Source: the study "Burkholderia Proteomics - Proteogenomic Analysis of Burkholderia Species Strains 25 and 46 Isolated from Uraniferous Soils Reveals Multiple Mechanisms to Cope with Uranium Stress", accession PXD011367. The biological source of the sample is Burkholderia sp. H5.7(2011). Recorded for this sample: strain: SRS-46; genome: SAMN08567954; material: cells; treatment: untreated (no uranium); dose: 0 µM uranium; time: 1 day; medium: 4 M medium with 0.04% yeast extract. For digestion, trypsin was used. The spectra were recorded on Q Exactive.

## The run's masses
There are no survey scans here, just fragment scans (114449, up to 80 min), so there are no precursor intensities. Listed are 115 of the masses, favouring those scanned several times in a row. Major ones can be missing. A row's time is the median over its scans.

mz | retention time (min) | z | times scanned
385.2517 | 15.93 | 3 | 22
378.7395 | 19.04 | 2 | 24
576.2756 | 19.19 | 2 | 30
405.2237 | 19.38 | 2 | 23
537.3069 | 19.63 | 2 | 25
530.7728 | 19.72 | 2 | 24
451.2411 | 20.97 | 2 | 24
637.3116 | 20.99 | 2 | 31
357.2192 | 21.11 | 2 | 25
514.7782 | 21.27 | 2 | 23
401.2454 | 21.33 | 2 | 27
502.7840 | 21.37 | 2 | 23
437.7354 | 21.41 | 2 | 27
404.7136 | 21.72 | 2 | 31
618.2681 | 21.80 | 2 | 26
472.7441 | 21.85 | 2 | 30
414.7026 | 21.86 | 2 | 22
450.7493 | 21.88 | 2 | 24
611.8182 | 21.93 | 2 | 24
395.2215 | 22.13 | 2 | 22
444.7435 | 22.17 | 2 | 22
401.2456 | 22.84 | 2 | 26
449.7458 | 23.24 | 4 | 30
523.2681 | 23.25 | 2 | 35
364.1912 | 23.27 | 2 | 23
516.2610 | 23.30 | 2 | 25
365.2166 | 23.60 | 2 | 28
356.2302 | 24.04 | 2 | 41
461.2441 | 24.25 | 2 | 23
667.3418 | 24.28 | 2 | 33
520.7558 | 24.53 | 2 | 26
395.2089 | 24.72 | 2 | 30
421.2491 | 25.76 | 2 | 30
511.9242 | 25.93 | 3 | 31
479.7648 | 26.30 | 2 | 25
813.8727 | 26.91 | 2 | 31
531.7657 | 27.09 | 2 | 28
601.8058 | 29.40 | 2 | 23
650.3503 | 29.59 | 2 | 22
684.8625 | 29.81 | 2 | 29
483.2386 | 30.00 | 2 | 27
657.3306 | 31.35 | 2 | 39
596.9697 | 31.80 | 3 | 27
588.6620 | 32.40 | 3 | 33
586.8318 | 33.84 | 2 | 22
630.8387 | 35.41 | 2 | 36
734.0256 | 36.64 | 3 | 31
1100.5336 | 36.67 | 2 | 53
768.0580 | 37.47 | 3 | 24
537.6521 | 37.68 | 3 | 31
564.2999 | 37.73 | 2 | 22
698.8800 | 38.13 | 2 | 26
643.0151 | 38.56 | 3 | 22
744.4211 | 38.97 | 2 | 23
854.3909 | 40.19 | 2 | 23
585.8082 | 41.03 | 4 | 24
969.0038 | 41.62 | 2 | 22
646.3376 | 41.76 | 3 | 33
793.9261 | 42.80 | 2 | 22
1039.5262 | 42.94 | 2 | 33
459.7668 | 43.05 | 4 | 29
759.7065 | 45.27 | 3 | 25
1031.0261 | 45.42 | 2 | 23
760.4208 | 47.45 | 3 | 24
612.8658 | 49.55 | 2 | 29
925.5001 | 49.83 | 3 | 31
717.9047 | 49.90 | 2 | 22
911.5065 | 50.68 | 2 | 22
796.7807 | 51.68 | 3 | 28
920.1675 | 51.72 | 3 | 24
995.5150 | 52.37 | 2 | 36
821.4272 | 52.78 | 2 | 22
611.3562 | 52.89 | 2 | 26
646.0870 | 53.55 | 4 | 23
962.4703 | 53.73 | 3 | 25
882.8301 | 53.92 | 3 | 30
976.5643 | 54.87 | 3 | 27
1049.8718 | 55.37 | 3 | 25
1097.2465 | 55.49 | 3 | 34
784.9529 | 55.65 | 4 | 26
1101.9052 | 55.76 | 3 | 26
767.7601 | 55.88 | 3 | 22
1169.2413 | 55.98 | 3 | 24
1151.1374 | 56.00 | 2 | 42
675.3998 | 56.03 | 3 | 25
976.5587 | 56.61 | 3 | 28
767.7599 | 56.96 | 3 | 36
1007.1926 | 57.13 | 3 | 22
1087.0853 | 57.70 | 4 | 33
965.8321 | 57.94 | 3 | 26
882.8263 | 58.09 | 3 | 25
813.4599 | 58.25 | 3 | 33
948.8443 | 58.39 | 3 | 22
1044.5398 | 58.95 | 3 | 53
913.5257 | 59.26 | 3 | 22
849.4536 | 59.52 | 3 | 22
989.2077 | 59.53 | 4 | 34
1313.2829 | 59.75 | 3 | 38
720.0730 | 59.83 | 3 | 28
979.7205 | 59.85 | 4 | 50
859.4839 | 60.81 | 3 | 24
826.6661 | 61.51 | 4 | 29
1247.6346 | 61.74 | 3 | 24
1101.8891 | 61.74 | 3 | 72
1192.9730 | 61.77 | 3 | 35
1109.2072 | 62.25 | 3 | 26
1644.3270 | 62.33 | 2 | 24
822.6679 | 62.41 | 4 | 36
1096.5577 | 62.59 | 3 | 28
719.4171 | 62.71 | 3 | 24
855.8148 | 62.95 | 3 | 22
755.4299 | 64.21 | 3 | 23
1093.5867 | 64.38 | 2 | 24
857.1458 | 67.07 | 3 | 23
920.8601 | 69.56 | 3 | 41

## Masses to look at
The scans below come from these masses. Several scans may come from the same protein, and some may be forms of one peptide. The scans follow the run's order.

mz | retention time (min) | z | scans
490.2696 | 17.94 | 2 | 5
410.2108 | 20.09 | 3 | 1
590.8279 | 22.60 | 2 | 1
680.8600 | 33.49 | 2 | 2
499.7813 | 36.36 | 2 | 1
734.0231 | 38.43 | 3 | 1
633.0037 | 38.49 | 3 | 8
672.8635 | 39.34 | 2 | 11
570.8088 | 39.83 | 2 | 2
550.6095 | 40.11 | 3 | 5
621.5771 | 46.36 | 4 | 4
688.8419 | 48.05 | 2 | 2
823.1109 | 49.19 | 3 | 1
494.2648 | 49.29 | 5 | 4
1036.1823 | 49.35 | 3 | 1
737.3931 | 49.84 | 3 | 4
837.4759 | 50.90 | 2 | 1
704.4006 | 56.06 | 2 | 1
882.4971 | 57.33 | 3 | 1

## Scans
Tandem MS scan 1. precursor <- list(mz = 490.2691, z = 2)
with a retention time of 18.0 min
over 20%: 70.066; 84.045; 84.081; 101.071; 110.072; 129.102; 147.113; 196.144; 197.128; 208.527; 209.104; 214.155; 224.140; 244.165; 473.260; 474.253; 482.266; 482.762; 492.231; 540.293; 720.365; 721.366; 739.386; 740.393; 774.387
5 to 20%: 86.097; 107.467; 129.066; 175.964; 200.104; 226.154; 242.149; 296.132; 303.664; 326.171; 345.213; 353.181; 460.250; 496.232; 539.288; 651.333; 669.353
Candidate sequences:
1. QLAQGHTPK	95%
Protein: DNA-directed RNA polymerase subunit omega (rpoZ, A0A081VC68, Burkholderia cepacia)
Ions assigned: 147.11 y1, 244.17 y2, 345.21 y3, 482.27 y4, 539.29 y5, 242.15 b2, 129.10 y1-18, 226.15 y2-18, 721.37 y7-17, 224.14 b2-18, 101.07 a1, 214.16 a2, 200.10 internal AQ, 296.13 internal GHT, 70.07 P immonium, 84.05 Q-17 immonium, 84.08 K-17 immonium, 86.10 L/I immonium, 110.07 H immonium

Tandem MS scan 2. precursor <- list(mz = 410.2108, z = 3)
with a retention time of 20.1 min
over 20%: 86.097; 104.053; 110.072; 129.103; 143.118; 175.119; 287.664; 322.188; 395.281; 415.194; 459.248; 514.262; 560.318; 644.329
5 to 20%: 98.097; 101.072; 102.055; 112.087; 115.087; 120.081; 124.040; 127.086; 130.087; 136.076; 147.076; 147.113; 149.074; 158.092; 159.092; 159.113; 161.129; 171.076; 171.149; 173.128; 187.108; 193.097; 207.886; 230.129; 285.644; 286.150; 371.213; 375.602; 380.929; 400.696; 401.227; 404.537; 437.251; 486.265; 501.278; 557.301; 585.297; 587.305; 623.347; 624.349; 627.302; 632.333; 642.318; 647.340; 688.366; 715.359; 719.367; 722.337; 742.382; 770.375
Candidate sequences:
1. REEVAGQHFR	99%
Protein: Lipid A biosynthesis lauroyl acyltransferase (CO711_07850, A0ABM6NRY5, Burkholderia cepacia)
Ions assigned: 175.12 y1, 322.19 y2, 459.25 y3, 230.13 y3(2+), 587.31 y4, 644.33 y5, 715.36 y6, 286.15 b2, 415.19 b3, 514.26 b4, 585.30 b5, 642.32 b6, 770.38 b7, 158.09 y1-17, 285.64 y4-17(2+), 627.30 y5-17, 486.27 a4, 557.30 a5, 742.38 a7, 404.54 precursor-17(3+), 101.07 Q immonium, 102.06 E immonium, 110.07 H immonium, 112.09 R-17 immonium, 120.08 F immonium

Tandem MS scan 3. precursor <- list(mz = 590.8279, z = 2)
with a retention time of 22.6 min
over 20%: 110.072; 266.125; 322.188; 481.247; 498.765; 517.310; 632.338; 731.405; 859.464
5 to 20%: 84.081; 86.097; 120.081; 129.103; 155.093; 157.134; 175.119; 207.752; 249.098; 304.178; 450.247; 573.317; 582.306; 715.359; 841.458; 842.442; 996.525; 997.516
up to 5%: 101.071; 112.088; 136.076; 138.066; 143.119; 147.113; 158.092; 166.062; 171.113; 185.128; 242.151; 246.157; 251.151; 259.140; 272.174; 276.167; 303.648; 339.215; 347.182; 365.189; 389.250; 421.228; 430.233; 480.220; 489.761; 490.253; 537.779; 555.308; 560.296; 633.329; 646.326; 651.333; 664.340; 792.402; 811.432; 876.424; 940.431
Candidate sequences:
1. AIHQVDQITR	99%
Protein: GGDEF-domain containing protein (C5615_14185, A0A2S8IU58, Burkholderia cepacia)
Ions assigned: 175.12 y1, 276.17 y2, 389.25 y3, 517.31 y4, 632.34 y5, 731.41 y6, 859.46 y7, 430.23 y7(2+), 996.53 y8, 498.77 y8(2+), 555.31 y9(2+), 185.13 b2, 322.19 b3, 450.25 b4, 664.34 b6, 792.40 b7, 158.09 y1-17, 259.14 y2-17, 841.46 y7-18, 842.44 y7-17, 421.23 y7-18(2+), 489.76 y8-18(2+), 490.25 y8-17(2+), 304.18 b3-18, 646.33 b6-18, 157.13 a2, 242.15 internal QI, 251.15 internal IH, 266.13 internal HQ, 480.22 internal HQVD, 86.10 L/I immonium, 101.07 Q immonium, 110.07 H immonium, 112.09 R-17 immonium

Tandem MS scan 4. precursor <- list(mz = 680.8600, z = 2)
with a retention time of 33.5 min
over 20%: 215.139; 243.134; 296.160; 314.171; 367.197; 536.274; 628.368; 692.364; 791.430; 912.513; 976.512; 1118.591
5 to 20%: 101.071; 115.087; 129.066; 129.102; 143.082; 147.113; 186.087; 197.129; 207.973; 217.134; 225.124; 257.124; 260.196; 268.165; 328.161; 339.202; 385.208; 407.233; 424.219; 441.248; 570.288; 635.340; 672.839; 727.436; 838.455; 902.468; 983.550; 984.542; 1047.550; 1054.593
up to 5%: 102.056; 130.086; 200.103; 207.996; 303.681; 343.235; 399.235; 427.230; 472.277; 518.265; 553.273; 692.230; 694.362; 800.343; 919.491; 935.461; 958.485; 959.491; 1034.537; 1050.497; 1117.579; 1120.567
Candidate sequences:
1. EIAAGQVGVEM[Oxidation]LK	99%
Protein: DNA-directed RNA polymerase subunit omega (rpoZ, A0A081VC68, Burkholderia cepacia)
Ions assigned: 147.11 y1, 260.20 y2, 407.23 y3, 536.27 y4, 635.34 y5, 692.36 y6, 791.43 y7, 919.49 y8, 976.51 y9, 1047.55 y10, 1118.59 y11, 243.13 b2, 314.17 b3, 385.21 b4, 570.29 b6, 129.10 y1-18, 130.09 y1-17, 343.24 y3-64, 472.28 y4-64, 518.27 y4-18, 628.37 y6-64, 727.44 y7-64, 902.47 y8-17, 912.51 y9-64, 959.49 y9-17, 983.55 y10-64, 1054.59 y11-64, 225.12 b2-18, 296.16 b3-18, 367.20 b4-18, 424.22 b5-18, 102.06 a1, 215.14 a2, 115.09 internal AA-28, 129.07 internal AG, 143.08 internal AA, 186.09 internal GQ, 200.10 internal AAG, 257.12 internal AGQ, 328.16 internal AAGQ, 101.07 Q immonium

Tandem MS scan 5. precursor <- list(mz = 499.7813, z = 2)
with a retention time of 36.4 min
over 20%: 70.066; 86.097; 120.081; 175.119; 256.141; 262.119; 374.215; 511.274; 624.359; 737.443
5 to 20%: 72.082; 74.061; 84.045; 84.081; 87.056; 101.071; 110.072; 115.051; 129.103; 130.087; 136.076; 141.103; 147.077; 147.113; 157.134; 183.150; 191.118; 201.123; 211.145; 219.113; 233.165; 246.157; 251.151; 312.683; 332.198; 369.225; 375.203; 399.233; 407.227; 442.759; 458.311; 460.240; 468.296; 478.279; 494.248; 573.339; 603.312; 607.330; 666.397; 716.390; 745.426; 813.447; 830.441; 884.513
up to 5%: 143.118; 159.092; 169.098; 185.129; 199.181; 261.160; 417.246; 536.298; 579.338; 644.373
Candidate sequences:
1. GGFIRPHSK	25%
2. GGFIPRHSK	5%
Protein: Non-ribosomal peptide synthetase (WT26_00210, A0A1B4PKR9, Burkholderia cepacia), if the peptide is right
Ions assigned (top candidate): 147.11 y1, 624.36 y5, 312.68 y5(2+), 737.44 y6, 369.23 y6(2+), 884.51 y7, 442.76 y7(2+), 115.05 b2, 262.12 b3, 375.20 b4, 129.10 y1-18, 130.09 y1-17, 607.33 y5-17, 87.06 a2, 233.17 internal FI-28, 261.16 internal FI, 70.07 P immonium, 84.08 K-17 immonium, 86.10 L/I immonium, 110.07 H immonium, 120.08 F immonium
Probable second peptide in the scan: ALPLADIER (2+, m/z 499.29): 175.12 y1, 185.13 b2, 417.25 y3, 603.31 y5, 716.39 y6, 813.45 y7

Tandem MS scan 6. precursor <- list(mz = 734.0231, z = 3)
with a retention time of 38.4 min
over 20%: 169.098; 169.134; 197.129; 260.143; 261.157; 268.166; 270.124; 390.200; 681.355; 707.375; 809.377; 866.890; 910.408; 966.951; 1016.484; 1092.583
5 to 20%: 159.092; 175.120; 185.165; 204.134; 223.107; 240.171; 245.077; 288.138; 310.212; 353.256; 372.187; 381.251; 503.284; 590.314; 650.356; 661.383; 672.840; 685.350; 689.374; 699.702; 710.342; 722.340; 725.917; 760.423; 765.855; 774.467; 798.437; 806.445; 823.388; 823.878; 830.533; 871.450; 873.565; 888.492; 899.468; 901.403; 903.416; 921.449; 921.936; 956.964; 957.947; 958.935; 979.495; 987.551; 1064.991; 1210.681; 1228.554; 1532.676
Candidate sequences: unassigned

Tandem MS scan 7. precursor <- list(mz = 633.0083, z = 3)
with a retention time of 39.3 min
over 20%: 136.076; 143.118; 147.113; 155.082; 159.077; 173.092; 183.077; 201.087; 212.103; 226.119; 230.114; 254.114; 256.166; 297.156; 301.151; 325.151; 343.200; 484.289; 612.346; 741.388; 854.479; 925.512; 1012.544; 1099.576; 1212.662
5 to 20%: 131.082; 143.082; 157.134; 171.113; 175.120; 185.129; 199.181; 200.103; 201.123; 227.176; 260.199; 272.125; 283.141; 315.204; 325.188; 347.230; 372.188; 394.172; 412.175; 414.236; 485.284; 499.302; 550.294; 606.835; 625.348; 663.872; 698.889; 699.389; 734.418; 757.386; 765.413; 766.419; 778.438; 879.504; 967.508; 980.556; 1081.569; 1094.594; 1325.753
Candidate sequences:
1. EAAASAAILSSALEQHTVK	99%
Protein: GGDEF-domain containing protein (C5615_14185, A0A2S8IU58, Burkholderia cepacia)
Ions assigned: 147.11 y1, 347.23 y3, 484.29 y4, 612.35 y5, 741.39 y6, 854.48 y7, 925.51 y8, 1012.54 y9, 1099.58 y10, 550.29 y10(2+), 1212.66 y11, 606.84 y11(2+), 1325.75 y12, 698.89 y13(2+), 734.42 y14(2+), 201.09 b2, 272.13 b3, 1081.57 y10-18, 183.08 b2-18, 254.11 b3-18, 325.15 b4-18, 173.09 a2, 131.08 internal AS-28, 143.08 internal AA, 157.13 internal AI-28, 159.08 internal AS, 185.13 internal AI, 199.18 internal IL-28, 201.12 internal LS, 212.10 internal AAS-18, 227.18 internal IL, 230.11 internal AAS, 256.17 internal AAI, 301.15 internal AAAS, 343.20 internal SAAI, 699.39 y13(2+) 13C

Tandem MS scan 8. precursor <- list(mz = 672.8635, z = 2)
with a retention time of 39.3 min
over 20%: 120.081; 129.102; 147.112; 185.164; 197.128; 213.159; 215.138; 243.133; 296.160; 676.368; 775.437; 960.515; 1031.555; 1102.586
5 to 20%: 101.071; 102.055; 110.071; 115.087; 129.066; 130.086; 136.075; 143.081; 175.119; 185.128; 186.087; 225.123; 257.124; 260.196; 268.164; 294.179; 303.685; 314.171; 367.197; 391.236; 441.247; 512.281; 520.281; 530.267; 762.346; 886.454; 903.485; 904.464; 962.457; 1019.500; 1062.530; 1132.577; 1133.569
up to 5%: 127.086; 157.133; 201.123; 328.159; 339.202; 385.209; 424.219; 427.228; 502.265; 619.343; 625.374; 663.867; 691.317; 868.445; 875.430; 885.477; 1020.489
Compared with scan 4, this peptide measures about 15.99 Da lighter. Shared peaks include that scan's b2, b3, b4, y1 and y2. Shifted by that mass: scan 4's y3 to 391.24, y4 to 520.28, y5 to 619.34, y6 to 676.37, y7 to 775.44.
Candidate sequences:
1. EIAAGQVGVEMLK	99%
Protein: DNA-directed RNA polymerase subunit omega (rpoZ, A0A081VC68, Burkholderia cepacia)
Ions assigned: 147.11 y1, 260.20 y2, 391.24 y3, 520.28 y4, 619.34 y5, 676.37 y6, 775.44 y7, 903.49 y8, 960.52 y9, 1031.56 y10, 1102.59 y11, 243.13 b2, 314.17 b3, 385.21 b4, 129.10 y1-18, 130.09 y1-17, 502.27 y4-18, 885.48 y8-18, 225.12 b2-18, 296.16 b3-18, 367.20 b4-18, 424.22 b5-18, 102.06 a1, 215.14 a2, 115.09 internal AA-28, 129.07 internal AG, 143.08 internal AA, 157.13 internal IA-28, 185.13 internal IA, 186.09 internal GQ, 257.12 internal AGQ, 328.16 internal AAGQ, 101.07 Q immonium

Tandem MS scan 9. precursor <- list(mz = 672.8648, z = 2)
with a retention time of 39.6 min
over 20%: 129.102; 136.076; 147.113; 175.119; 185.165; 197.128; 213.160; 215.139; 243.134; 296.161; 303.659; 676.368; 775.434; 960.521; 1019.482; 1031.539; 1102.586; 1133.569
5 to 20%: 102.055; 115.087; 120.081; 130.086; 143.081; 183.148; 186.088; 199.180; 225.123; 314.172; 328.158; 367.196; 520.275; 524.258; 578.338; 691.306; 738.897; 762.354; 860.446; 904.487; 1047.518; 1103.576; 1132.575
Same precursor as scan 8 and at about the same time. Recurring here: scan 8's b3, y1, y4, y6, y7, y9, y10 and y11.
Candidate sequences:
1. EIAAGQVGVEMLK	99%
Protein: DNA-directed RNA polymerase subunit omega (rpoZ, A0A081VC68, Burkholderia cepacia)
Ions assigned: 147.11 y1, 520.28 y4, 676.37 y6, 775.43 y7, 960.52 y9, 1031.54 y10, 1102.59 y11, 243.13 b2, 314.17 b3, 129.10 y1-18, 130.09 y1-17, 225.12 b2-18, 296.16 b3-18, 367.20 b4-18, 102.06 a1, 215.14 a2, 115.09 internal AA-28, 143.08 internal AA, 186.09 internal GQ, 328.16 internal AAGQ

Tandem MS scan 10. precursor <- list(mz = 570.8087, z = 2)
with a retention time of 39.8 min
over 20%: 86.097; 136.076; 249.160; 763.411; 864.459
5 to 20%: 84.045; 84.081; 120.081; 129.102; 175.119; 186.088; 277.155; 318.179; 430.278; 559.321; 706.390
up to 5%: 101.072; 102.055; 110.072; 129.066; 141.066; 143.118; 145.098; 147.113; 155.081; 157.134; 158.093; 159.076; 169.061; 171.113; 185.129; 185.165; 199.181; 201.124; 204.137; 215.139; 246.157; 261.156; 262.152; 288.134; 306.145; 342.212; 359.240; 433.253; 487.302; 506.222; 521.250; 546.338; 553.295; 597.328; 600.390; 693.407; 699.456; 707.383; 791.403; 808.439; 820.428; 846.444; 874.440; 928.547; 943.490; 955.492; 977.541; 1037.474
Candidate sequences:
1. YITGFEALAR	99%
Protein: GGDEF-domain containing protein (C5615_14185, A0A2S8IU58, Burkholderia cepacia)
Ions assigned: 175.12 y1, 246.16 y2, 359.24 y3, 430.28 y4, 559.32 y5, 706.39 y6, 763.41 y7, 864.46 y8, 977.54 y9, 277.16 b2, 158.09 y1-17, 342.21 y3-17, 846.44 y8-18, 249.16 a2, 141.07 internal TG-18, 157.13 internal AL-28, 159.08 internal TG, 185.13 internal AL, 215.14 internal IT, 288.13 internal TGF-18, 306.15 internal TGF, 84.05 E-18 immonium, 86.10 L/I immonium, 102.06 E immonium, 120.08 F immonium, 136.08 Y immonium

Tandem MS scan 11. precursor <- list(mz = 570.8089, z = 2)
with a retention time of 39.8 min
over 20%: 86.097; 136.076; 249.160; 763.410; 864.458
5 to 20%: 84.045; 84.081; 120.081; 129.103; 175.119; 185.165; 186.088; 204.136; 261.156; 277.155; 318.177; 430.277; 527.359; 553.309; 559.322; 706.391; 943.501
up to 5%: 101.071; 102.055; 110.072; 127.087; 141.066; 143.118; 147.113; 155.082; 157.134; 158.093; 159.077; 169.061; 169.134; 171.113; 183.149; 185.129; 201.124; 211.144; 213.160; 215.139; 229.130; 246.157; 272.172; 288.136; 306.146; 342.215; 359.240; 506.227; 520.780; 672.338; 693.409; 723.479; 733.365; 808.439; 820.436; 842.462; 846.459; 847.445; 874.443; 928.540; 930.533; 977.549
The same precursor as scan 10 and at about the same time. Recurring here: that scan's y2, y3, y4, y5, y6, y7, y8 and y9.
Candidate sequences:
1. YITGFEALAR	99%
Protein: GGDEF-domain containing protein (C5615_14185, A0A2S8IU58, Burkholderia cepacia)
Ions assigned: 175.12 y1, 246.16 y2, 359.24 y3, 430.28 y4, 559.32 y5, 706.39 y6, 763.41 y7, 864.46 y8, 977.55 y9, 277.16 b2, 158.09 y1-17, 229.13 y2-17, 342.22 y3-17, 249.16 a2, 141.07 internal TG-18, 157.13 internal AL-28, 159.08 internal TG, 185.13 internal AL, 215.14 internal IT, 288.14 internal TGF-18, 306.15 internal TGF, 84.05 E-18 immonium, 86.10 L/I immonium, 102.06 E immonium, 120.08 F immonium, 136.08 Y immonium

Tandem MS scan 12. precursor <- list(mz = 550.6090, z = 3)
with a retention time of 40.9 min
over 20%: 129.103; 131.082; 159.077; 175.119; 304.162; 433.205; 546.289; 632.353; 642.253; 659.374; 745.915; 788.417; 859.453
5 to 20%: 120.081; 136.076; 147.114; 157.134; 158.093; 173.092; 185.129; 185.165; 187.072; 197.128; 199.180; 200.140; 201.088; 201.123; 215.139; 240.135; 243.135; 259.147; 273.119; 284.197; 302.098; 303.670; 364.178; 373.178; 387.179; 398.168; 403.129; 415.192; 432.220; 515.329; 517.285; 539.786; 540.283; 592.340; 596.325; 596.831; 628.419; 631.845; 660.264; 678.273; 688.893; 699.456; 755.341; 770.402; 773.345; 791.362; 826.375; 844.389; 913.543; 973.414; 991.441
Candidate sequences:
1. EKM[Oxidation]DGTLAELLEER	99%
Protein: Malate dehydrogenase (mdh, A0A117YVA9, Burkholderia ubonensis)
Ions assigned: 175.12 y1, 304.16 y2, 433.21 y3, 546.29 y4, 659.37 y5, 788.42 y6, 859.45 y7, 678.27 b6, 791.36 b7, 991.44 b9, 158.09 y1-17, 415.19 y3-18, 770.40 y6-18, 240.14 b2-18, 660.26 b6-18, 773.35 b7-18, 387.18 b7-18(2+), 844.39 b8-18, 131.08 internal GT-28, 157.13 internal LA-28, 159.08 internal GT, 173.09 internal AE-28, 185.13 internal LA, 197.13 internal TL-18, 201.09 internal AE, 215.14 internal TL, 243.14 internal EL

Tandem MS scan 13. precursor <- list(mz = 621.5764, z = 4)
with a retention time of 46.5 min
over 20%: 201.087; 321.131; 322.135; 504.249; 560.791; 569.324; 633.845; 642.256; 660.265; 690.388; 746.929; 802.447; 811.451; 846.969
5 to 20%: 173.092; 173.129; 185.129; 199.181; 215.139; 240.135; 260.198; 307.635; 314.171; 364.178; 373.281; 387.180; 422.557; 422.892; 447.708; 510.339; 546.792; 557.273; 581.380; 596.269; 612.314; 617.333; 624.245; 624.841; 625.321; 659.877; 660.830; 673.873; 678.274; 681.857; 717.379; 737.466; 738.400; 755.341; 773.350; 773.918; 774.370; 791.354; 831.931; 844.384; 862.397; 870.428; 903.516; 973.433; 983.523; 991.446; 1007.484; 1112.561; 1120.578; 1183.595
Compared with scan 12, this peptide measures about 833.47 Da heavier. The peaks in common include scan 12's b6, b7 and b9.
Candidate sequences:
1. EKM[Oxidation]DGTLAELLEERDGVAHLLK	99%
Protein: Malate dehydrogenase (mdh, A0A117YVA9, Burkholderia ubonensis)
Ions assigned: 260.20 y2, 373.28 y3, 510.34 y4, 581.38 y5, 737.47 y7, 569.32 y10(2+), 633.85 y11(2+), 422.89 y11(3+), 690.39 y12(2+), 746.93 y13(2+), 811.45 y14(2+), 846.97 y15(2+), 903.52 y16(2+), 678.27 b6, 791.35 b7, 862.40 b8, 991.45 b9, 1112.56 b20(2+), 624.84 y11-18(2+), 625.32 y11-17(2+), 802.45 y14-18(2+), 240.14 b2-18, 660.27 b6-18, 773.35 b7-18, 387.18 b7-18(2+), 844.38 b8-18, 973.43 b9-18, 173.09 internal AE-28, 185.13 internal LA, 201.09 internal AE, 215.14 internal TL, 314.17 internal LAE

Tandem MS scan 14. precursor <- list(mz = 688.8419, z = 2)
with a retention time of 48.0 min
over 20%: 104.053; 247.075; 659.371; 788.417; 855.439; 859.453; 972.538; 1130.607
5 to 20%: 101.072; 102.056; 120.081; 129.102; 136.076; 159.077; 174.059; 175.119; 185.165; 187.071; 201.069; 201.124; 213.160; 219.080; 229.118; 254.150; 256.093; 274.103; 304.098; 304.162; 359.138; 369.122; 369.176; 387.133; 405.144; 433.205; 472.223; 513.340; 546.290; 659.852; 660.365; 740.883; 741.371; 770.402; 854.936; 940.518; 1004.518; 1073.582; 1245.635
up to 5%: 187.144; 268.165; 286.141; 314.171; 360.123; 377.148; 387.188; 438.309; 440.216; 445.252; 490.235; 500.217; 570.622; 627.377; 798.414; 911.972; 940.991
Relative to scan 12, the neutral mass is about 273.14 Da lighter. The peaks in common include that scan's y1, y2, y3, y4, y5, y6 and y7. Moved by the same mass: that scan's b6 to 405.14 (b4 here).
Candidate sequences:
1. MDGTLAELLEER	99%
Protein: Malate dehydrogenase (mdh, A0A117YVA9, Burkholderia ubonensis)
Ions assigned: 175.12 y1, 304.16 y2, 433.21 y3, 546.29 y4, 659.37 y5, 788.42 y6, 859.45 y7, 972.54 y8, 1073.58 y9, 1130.61 y10, 1245.64 y11, 247.08 b2, 304.10 b3, 405.14 b4, 770.40 y6-18, 387.13 b4-18, 500.22 b5-18, 219.08 a2, 377.15 a4, 159.08 internal GT, 256.09 internal DGT-18, 274.10 internal DGT, 314.17 internal LAE, 387.19 internal DGTL, 102.06 E immonium, 104.05 M immonium

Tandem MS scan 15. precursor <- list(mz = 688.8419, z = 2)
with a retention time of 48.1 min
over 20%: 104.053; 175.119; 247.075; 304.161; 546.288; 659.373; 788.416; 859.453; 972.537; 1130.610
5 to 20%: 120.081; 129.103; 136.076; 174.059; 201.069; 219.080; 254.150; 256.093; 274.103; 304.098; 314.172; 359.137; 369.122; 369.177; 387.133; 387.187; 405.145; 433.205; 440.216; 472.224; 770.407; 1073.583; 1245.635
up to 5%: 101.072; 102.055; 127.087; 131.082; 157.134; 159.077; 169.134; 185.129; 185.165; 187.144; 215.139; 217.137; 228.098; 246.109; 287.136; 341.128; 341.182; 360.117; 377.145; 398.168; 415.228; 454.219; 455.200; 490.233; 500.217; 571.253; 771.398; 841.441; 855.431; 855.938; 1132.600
Same precursor as scan 14 and at about the same time. Recurring here: that scan's y4, y5, y6, y7, y8, y9, y10 and y11.
Candidate sequences:
1. MDGTLAELLEER	99%
Protein: Malate dehydrogenase (mdh, A0A117YVA9, Burkholderia ubonensis)
Ions assigned: 175.12 y1, 304.16 y2, 433.21 y3, 546.29 y4, 659.37 y5, 788.42 y6, 859.45 y7, 972.54 y8, 1073.58 y9, 1130.61 y10, 1245.64 y11, 247.08 b2, 304.10 b3, 405.15 b4, 287.14 y2-17, 770.41 y6-18, 841.44 y7-18, 387.13 b4-18, 500.22 b5-18, 571.25 b6-18, 219.08 a2, 131.08 internal GT-28, 157.13 internal LA-28, 159.08 internal GT, 185.13 internal LA, 187.14 internal TL-28, 215.14 internal TL, 256.09 internal DGT-18, 274.10 internal DGT, 314.17 internal LAE, 387.19 internal DGTL, 102.06 E immonium, 104.05 M immonium

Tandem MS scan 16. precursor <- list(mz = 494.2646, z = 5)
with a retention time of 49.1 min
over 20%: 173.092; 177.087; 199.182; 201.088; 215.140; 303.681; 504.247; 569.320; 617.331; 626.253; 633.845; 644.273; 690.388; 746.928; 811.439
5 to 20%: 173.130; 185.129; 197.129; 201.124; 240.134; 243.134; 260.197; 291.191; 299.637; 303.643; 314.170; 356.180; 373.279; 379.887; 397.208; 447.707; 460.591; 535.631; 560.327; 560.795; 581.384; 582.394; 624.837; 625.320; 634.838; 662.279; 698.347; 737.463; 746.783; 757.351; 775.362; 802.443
Compared with scan 13, this peptide measures about 15.99 Da lighter. The peaks in common include that scan's y3, y5, y7, y10(2+), y11(2+), y12(2+), y13(2+) and y14(2+). Moved by the same mass: scan 13's b6 to 662.28, b7 to 775.36.
Candidate sequences:
1. EKMDGTLAELLEERDGVAHLLK	99%
Protein: Malate dehydrogenase (mdh, A0A117YVA9, Burkholderia ubonensis)
Ions assigned: 260.20 y2, 373.28 y3, 581.38 y5, 291.19 y5(2+), 737.46 y7, 569.32 y10(2+), 379.89 y10(3+), 633.85 y11(2+), 690.39 y12(2+), 460.59 y12(3+), 746.93 y13(2+), 811.44 y14(2+), 662.28 b6, 775.36 b7, 624.84 y11-18(2+), 625.32 y11-17(2+), 802.44 y14-18(2+), 240.13 b2-18, 644.27 b6-18, 757.35 b7-18, 173.09 internal AE-28, 185.13 internal LA, 197.13 internal TL-18, 201.09 internal AE, 215.14 internal TL, 243.13 internal EL, 314.17 internal LAE

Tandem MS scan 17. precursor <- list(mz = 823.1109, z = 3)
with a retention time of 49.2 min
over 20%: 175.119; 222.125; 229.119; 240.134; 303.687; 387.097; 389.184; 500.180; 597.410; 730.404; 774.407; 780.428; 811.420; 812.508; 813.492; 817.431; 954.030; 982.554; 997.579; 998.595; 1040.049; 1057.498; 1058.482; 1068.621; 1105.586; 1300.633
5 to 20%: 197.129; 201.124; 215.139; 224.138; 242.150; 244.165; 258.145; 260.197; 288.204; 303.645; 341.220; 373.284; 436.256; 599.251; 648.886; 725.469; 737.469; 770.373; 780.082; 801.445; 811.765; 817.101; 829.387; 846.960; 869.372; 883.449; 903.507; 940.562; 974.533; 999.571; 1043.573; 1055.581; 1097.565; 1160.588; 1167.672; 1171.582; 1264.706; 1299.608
The same neutral mass as scan 16, in a different charge state and at about the same time. The peaks in common include that scan's y2, y3 and y7.
Candidate sequences:
1. EKMDGTLAELLEERDGVAHLLK	90%
Protein: Malate dehydrogenase (mdh, A0A117YVA9, Burkholderia ubonensis)
Ions assigned: 260.20 y2, 373.28 y3, 737.47 y7, 846.96 y15(2+), 903.51 y16(2+), 954.03 y17(2+), 982.55 y18(2+), 1040.05 y19(2+), 1105.59 y20(2+), 780.08 y21(3+), 258.15 b2, 389.18 b3, 240.13 b2-18, 829.39 b8-17, 817.10 precursor-18(3+), 817.43 precursor-17(3+)

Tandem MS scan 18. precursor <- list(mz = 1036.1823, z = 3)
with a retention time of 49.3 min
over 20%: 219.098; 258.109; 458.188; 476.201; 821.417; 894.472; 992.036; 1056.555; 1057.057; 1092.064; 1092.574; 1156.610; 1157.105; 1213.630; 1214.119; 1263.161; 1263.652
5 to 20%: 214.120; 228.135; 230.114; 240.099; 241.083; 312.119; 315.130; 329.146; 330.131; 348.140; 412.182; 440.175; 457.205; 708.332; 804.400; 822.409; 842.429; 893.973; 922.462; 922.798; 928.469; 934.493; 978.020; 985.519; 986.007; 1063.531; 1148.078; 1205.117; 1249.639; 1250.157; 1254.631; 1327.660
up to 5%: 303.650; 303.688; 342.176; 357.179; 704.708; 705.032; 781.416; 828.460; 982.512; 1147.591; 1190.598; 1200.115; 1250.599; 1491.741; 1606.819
Candidate sequences: no peptide assigned

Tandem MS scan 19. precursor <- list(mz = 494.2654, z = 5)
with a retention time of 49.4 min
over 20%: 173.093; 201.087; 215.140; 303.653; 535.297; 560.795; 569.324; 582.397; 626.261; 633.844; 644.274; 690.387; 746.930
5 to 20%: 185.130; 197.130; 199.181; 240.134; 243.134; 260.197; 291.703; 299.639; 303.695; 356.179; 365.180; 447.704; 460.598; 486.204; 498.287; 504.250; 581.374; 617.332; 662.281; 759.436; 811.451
Same precursor as scan 16 and at about the same time. The peaks in common include scan 16's y2, y5, y10(2+), y11(2+), y12(2+), y12(3+), y13(2+) and y14(2+).
Candidate sequences:
1. EKMDGTLAELLEERDGVAHLLK	90%
Protein: Malate dehydrogenase (mdh, A0A117YVA9, Burkholderia ubonensis)
Ions assigned: 260.20 y2, 581.37 y5, 569.32 y10(2+), 633.84 y11(2+), 690.39 y12(2+), 460.60 y12(3+), 746.93 y13(2+), 498.29 y13(3+), 811.45 y14(2+), 662.28 b6, 240.13 b2-18, 486.20 b4-18, 644.27 b6-18, 173.09 internal AE-28, 185.13 internal LA, 197.13 internal TL-18, 201.09 internal AE, 215.14 internal TL, 243.13 internal EL

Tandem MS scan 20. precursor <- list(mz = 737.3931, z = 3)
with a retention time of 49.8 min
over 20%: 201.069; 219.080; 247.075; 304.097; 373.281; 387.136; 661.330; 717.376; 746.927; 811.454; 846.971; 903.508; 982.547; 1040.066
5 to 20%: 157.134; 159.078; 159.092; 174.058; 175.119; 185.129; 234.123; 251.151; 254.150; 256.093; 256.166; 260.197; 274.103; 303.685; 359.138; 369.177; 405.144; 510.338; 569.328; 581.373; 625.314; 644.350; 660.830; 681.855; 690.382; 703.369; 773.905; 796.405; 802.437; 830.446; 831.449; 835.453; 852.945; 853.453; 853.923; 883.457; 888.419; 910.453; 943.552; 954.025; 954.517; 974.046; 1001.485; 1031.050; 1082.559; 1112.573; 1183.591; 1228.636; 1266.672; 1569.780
Against scan 16, the neutral mass is about 257.13 Da lighter. Recurring here: scan 16's y2, y3, y5, y10(2+), y12(2+), y13(2+) and y14(2+). Shifted by that mass: that scan's b6 to 405.14 (b4 here).
Candidate sequences:
1. MDGTLAELLEERDGVAHLLK	99%
Protein: Malate dehydrogenase (mdh, A0A117YVA9, Burkholderia ubonensis)
Ions assigned: 260.20 y2, 373.28 y3, 510.34 y4, 581.37 y5, 569.33 y10(2+), 1266.67 y11, 690.38 y12(2+), 746.93 y13(2+), 811.45 y14(2+), 846.97 y15(2+), 903.51 y16(2+), 954.03 y17(2+), 982.55 y18(2+), 1040.07 y19(2+), 247.08 b2, 304.10 b3, 405.14 b4, 835.45 y8-17, 802.44 y14-18(2+), 974.05 y18-17(2+), 1031.05 y19-18(2+), 387.14 b4-18, 910.45 b17-18(2+), 219.08 a2, 157.13 internal LA-28, 159.08 internal GT, 185.13 internal LA, 251.15 internal HL, 256.09 internal DGT-18, 274.10 internal DGT

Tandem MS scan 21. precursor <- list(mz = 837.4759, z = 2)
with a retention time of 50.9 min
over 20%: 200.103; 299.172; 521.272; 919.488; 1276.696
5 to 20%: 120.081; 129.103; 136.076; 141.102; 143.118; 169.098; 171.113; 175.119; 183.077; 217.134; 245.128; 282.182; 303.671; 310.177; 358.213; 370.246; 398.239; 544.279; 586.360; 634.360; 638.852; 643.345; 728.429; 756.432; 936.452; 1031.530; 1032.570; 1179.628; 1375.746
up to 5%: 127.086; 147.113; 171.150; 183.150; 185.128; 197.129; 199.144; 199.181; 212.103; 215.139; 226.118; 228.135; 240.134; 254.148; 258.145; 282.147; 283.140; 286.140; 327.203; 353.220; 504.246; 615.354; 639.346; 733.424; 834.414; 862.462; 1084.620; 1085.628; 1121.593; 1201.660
Candidate sequences:
1. AQVVPFIGEVLPNYK	99%
Protein: Lipid A biosynthesis lauroyl acyltransferase (CO711_07850, A0ABM6NRY5, Burkholderia cepacia)
Ions assigned: 147.11 y1, 310.18 y2, 521.27 y4, 634.36 y5, 733.42 y6, 862.46 y7, 919.49 y8, 1032.57 y9, 1179.63 y10, 1276.70 y11, 638.85 y11(2+), 1375.75 y12, 200.10 b2, 299.17 b3, 398.24 b4, 129.10 y1-18, 504.25 y4-17, 183.08 b2-17, 282.15 b3-17, 370.25 a4, 143.12 internal IG-28, 171.11 internal IG, 171.15 internal VV-28, 197.13 internal VP, 199.14 internal VV, 212.10 internal PN, 217.13 internal PF-28, 228.14 internal QV, 245.13 internal PF, 286.14 internal GEV, 327.20 internal QVV, 358.21 internal PFI, 544.28 internal PFIGE, 643.35 internal PFIGEV, 120.08 F immonium, 136.08 Y immonium

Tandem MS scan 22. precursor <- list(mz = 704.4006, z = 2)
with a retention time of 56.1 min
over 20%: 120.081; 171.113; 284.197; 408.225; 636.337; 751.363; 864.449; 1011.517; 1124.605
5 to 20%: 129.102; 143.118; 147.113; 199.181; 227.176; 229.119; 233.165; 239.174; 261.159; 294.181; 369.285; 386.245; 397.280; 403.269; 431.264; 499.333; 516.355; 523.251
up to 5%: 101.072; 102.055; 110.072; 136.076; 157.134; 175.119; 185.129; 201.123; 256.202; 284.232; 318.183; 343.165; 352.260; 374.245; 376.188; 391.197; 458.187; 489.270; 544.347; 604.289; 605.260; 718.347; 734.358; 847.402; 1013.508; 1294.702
Candidate sequences:
1. LGLLFIDLDNFK	99%
Protein: GGDEF-domain containing protein (C5615_14185, A0A2S8IU58, Burkholderia cepacia)
Ions assigned: 147.11 y1, 294.18 y2, 408.23 y3, 523.25 y4, 636.34 y5, 751.36 y6, 376.19 y6(2+), 864.45 y7, 1011.52 y8, 1124.61 y9, 1294.70 y11, 171.11 b2, 284.20 b3, 397.28 b4, 544.35 b5, 129.10 y1-18, 391.20 y3-17, 143.12 a2, 256.20 a3, 369.29 a4, 516.36 a5, 199.18 internal LL-28, 201.12 internal ID-28, 227.18 internal LL, 229.12 internal ID, 233.17 internal LF-28, 261.16 internal LF, 343.17 internal LDN, 374.25 internal LLF, 431.26 internal GLLF, 458.19 internal DLDN, 489.27 internal LFID, 120.08 F immonium

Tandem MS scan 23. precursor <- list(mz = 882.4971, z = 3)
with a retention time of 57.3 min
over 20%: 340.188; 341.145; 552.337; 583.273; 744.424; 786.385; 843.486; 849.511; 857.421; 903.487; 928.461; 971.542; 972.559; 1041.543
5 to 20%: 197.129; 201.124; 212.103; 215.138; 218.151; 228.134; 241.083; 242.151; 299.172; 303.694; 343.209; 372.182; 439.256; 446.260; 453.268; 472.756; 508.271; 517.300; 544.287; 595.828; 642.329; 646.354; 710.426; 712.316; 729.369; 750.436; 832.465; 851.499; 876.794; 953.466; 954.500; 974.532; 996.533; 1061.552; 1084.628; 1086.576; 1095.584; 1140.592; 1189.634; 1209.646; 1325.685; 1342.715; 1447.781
Candidate sequences: none found

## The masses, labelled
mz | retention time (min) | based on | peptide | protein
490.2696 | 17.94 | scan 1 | QLAQGHTPK | rpoZ
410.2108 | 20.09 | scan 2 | REEVAGQHFR | Lipid A biosynthesis lauroyl acyltransferase (A0ABM6NRY5)
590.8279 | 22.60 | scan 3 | AIHQVDQITR | GGDEF-domain containing protein (A0A2S8IU58)
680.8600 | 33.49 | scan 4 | EIAAGQVGVEM[Oxidation]LK | rpoZ
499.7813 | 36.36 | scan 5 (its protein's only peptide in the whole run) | GGFIRPHSK (only a guess) | Non-ribosomal peptide synthetase (A0A1B4PKR9), if the peptide is right (rests on one peptide)
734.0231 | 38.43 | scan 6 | unassigned | -
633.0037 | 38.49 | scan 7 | EAAASAAILSSALEQHTVK | GGDEF-domain containing protein (A0A2S8IU58)
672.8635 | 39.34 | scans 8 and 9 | EIAAGQVGVEMLK | rpoZ
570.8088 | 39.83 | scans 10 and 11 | YITGFEALAR | GGDEF-domain containing protein (A0A2S8IU58)
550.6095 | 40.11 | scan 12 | EKM[Oxidation]DGTLAELLEER | mdh
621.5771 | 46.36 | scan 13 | EKM[Oxidation]DGTLAELLEERDGVAHLLK | mdh
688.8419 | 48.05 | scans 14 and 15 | MDGTLAELLEER | mdh
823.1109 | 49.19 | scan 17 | EKMDGTLAELLEERDGVAHLLK | mdh
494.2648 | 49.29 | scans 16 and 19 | EKMDGTLAELLEERDGVAHLLK | mdh
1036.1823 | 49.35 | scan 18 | unassigned | -
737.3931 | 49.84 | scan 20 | MDGTLAELLEERDGVAHLLK | mdh
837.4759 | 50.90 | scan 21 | AQVVPFIGEVLPNYK | Lipid A biosynthesis lauroyl acyltransferase (A0ABM6NRY5)
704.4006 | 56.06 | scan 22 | LGLLFIDLDNFK | GGDEF-domain containing protein (A0A2S8IU58)
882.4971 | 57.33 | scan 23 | unassigned | -

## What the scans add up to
- Scans 1, 4, 8 and 9: 2 peptides of DNA-directed RNA polymerase subunit omega (rpoZ, A0A081VC68, Burkholderia cepacia). These scans cover residues 29-37 and 51-63 of its 67 residues.
- Scans 2 and 21: 2 peptides of Lipid A biosynthesis lauroyl acyltransferase (CO711_07850, A0ABM6NRY5, Burkholderia cepacia). These scans cover residues 63-72 and 222-236 of its 294 residues.
- Scans 3, 7, 10, 11 and 22: 4 peptides of GGDEF-domain containing protein (C5615_14185, A0A2S8IU58, Burkholderia cepacia). These scans cover residues 58-86, 366-377 and 536-545 of its 779 residues.
- Scans 12, 13, 14, 15, 16, 17, 19 and 20: 4 peptides of Malate dehydrogenase (mdh, A0A117YVA9, Burkholderia ubonensis). These scans cover residues 306-327 of its 327 residues.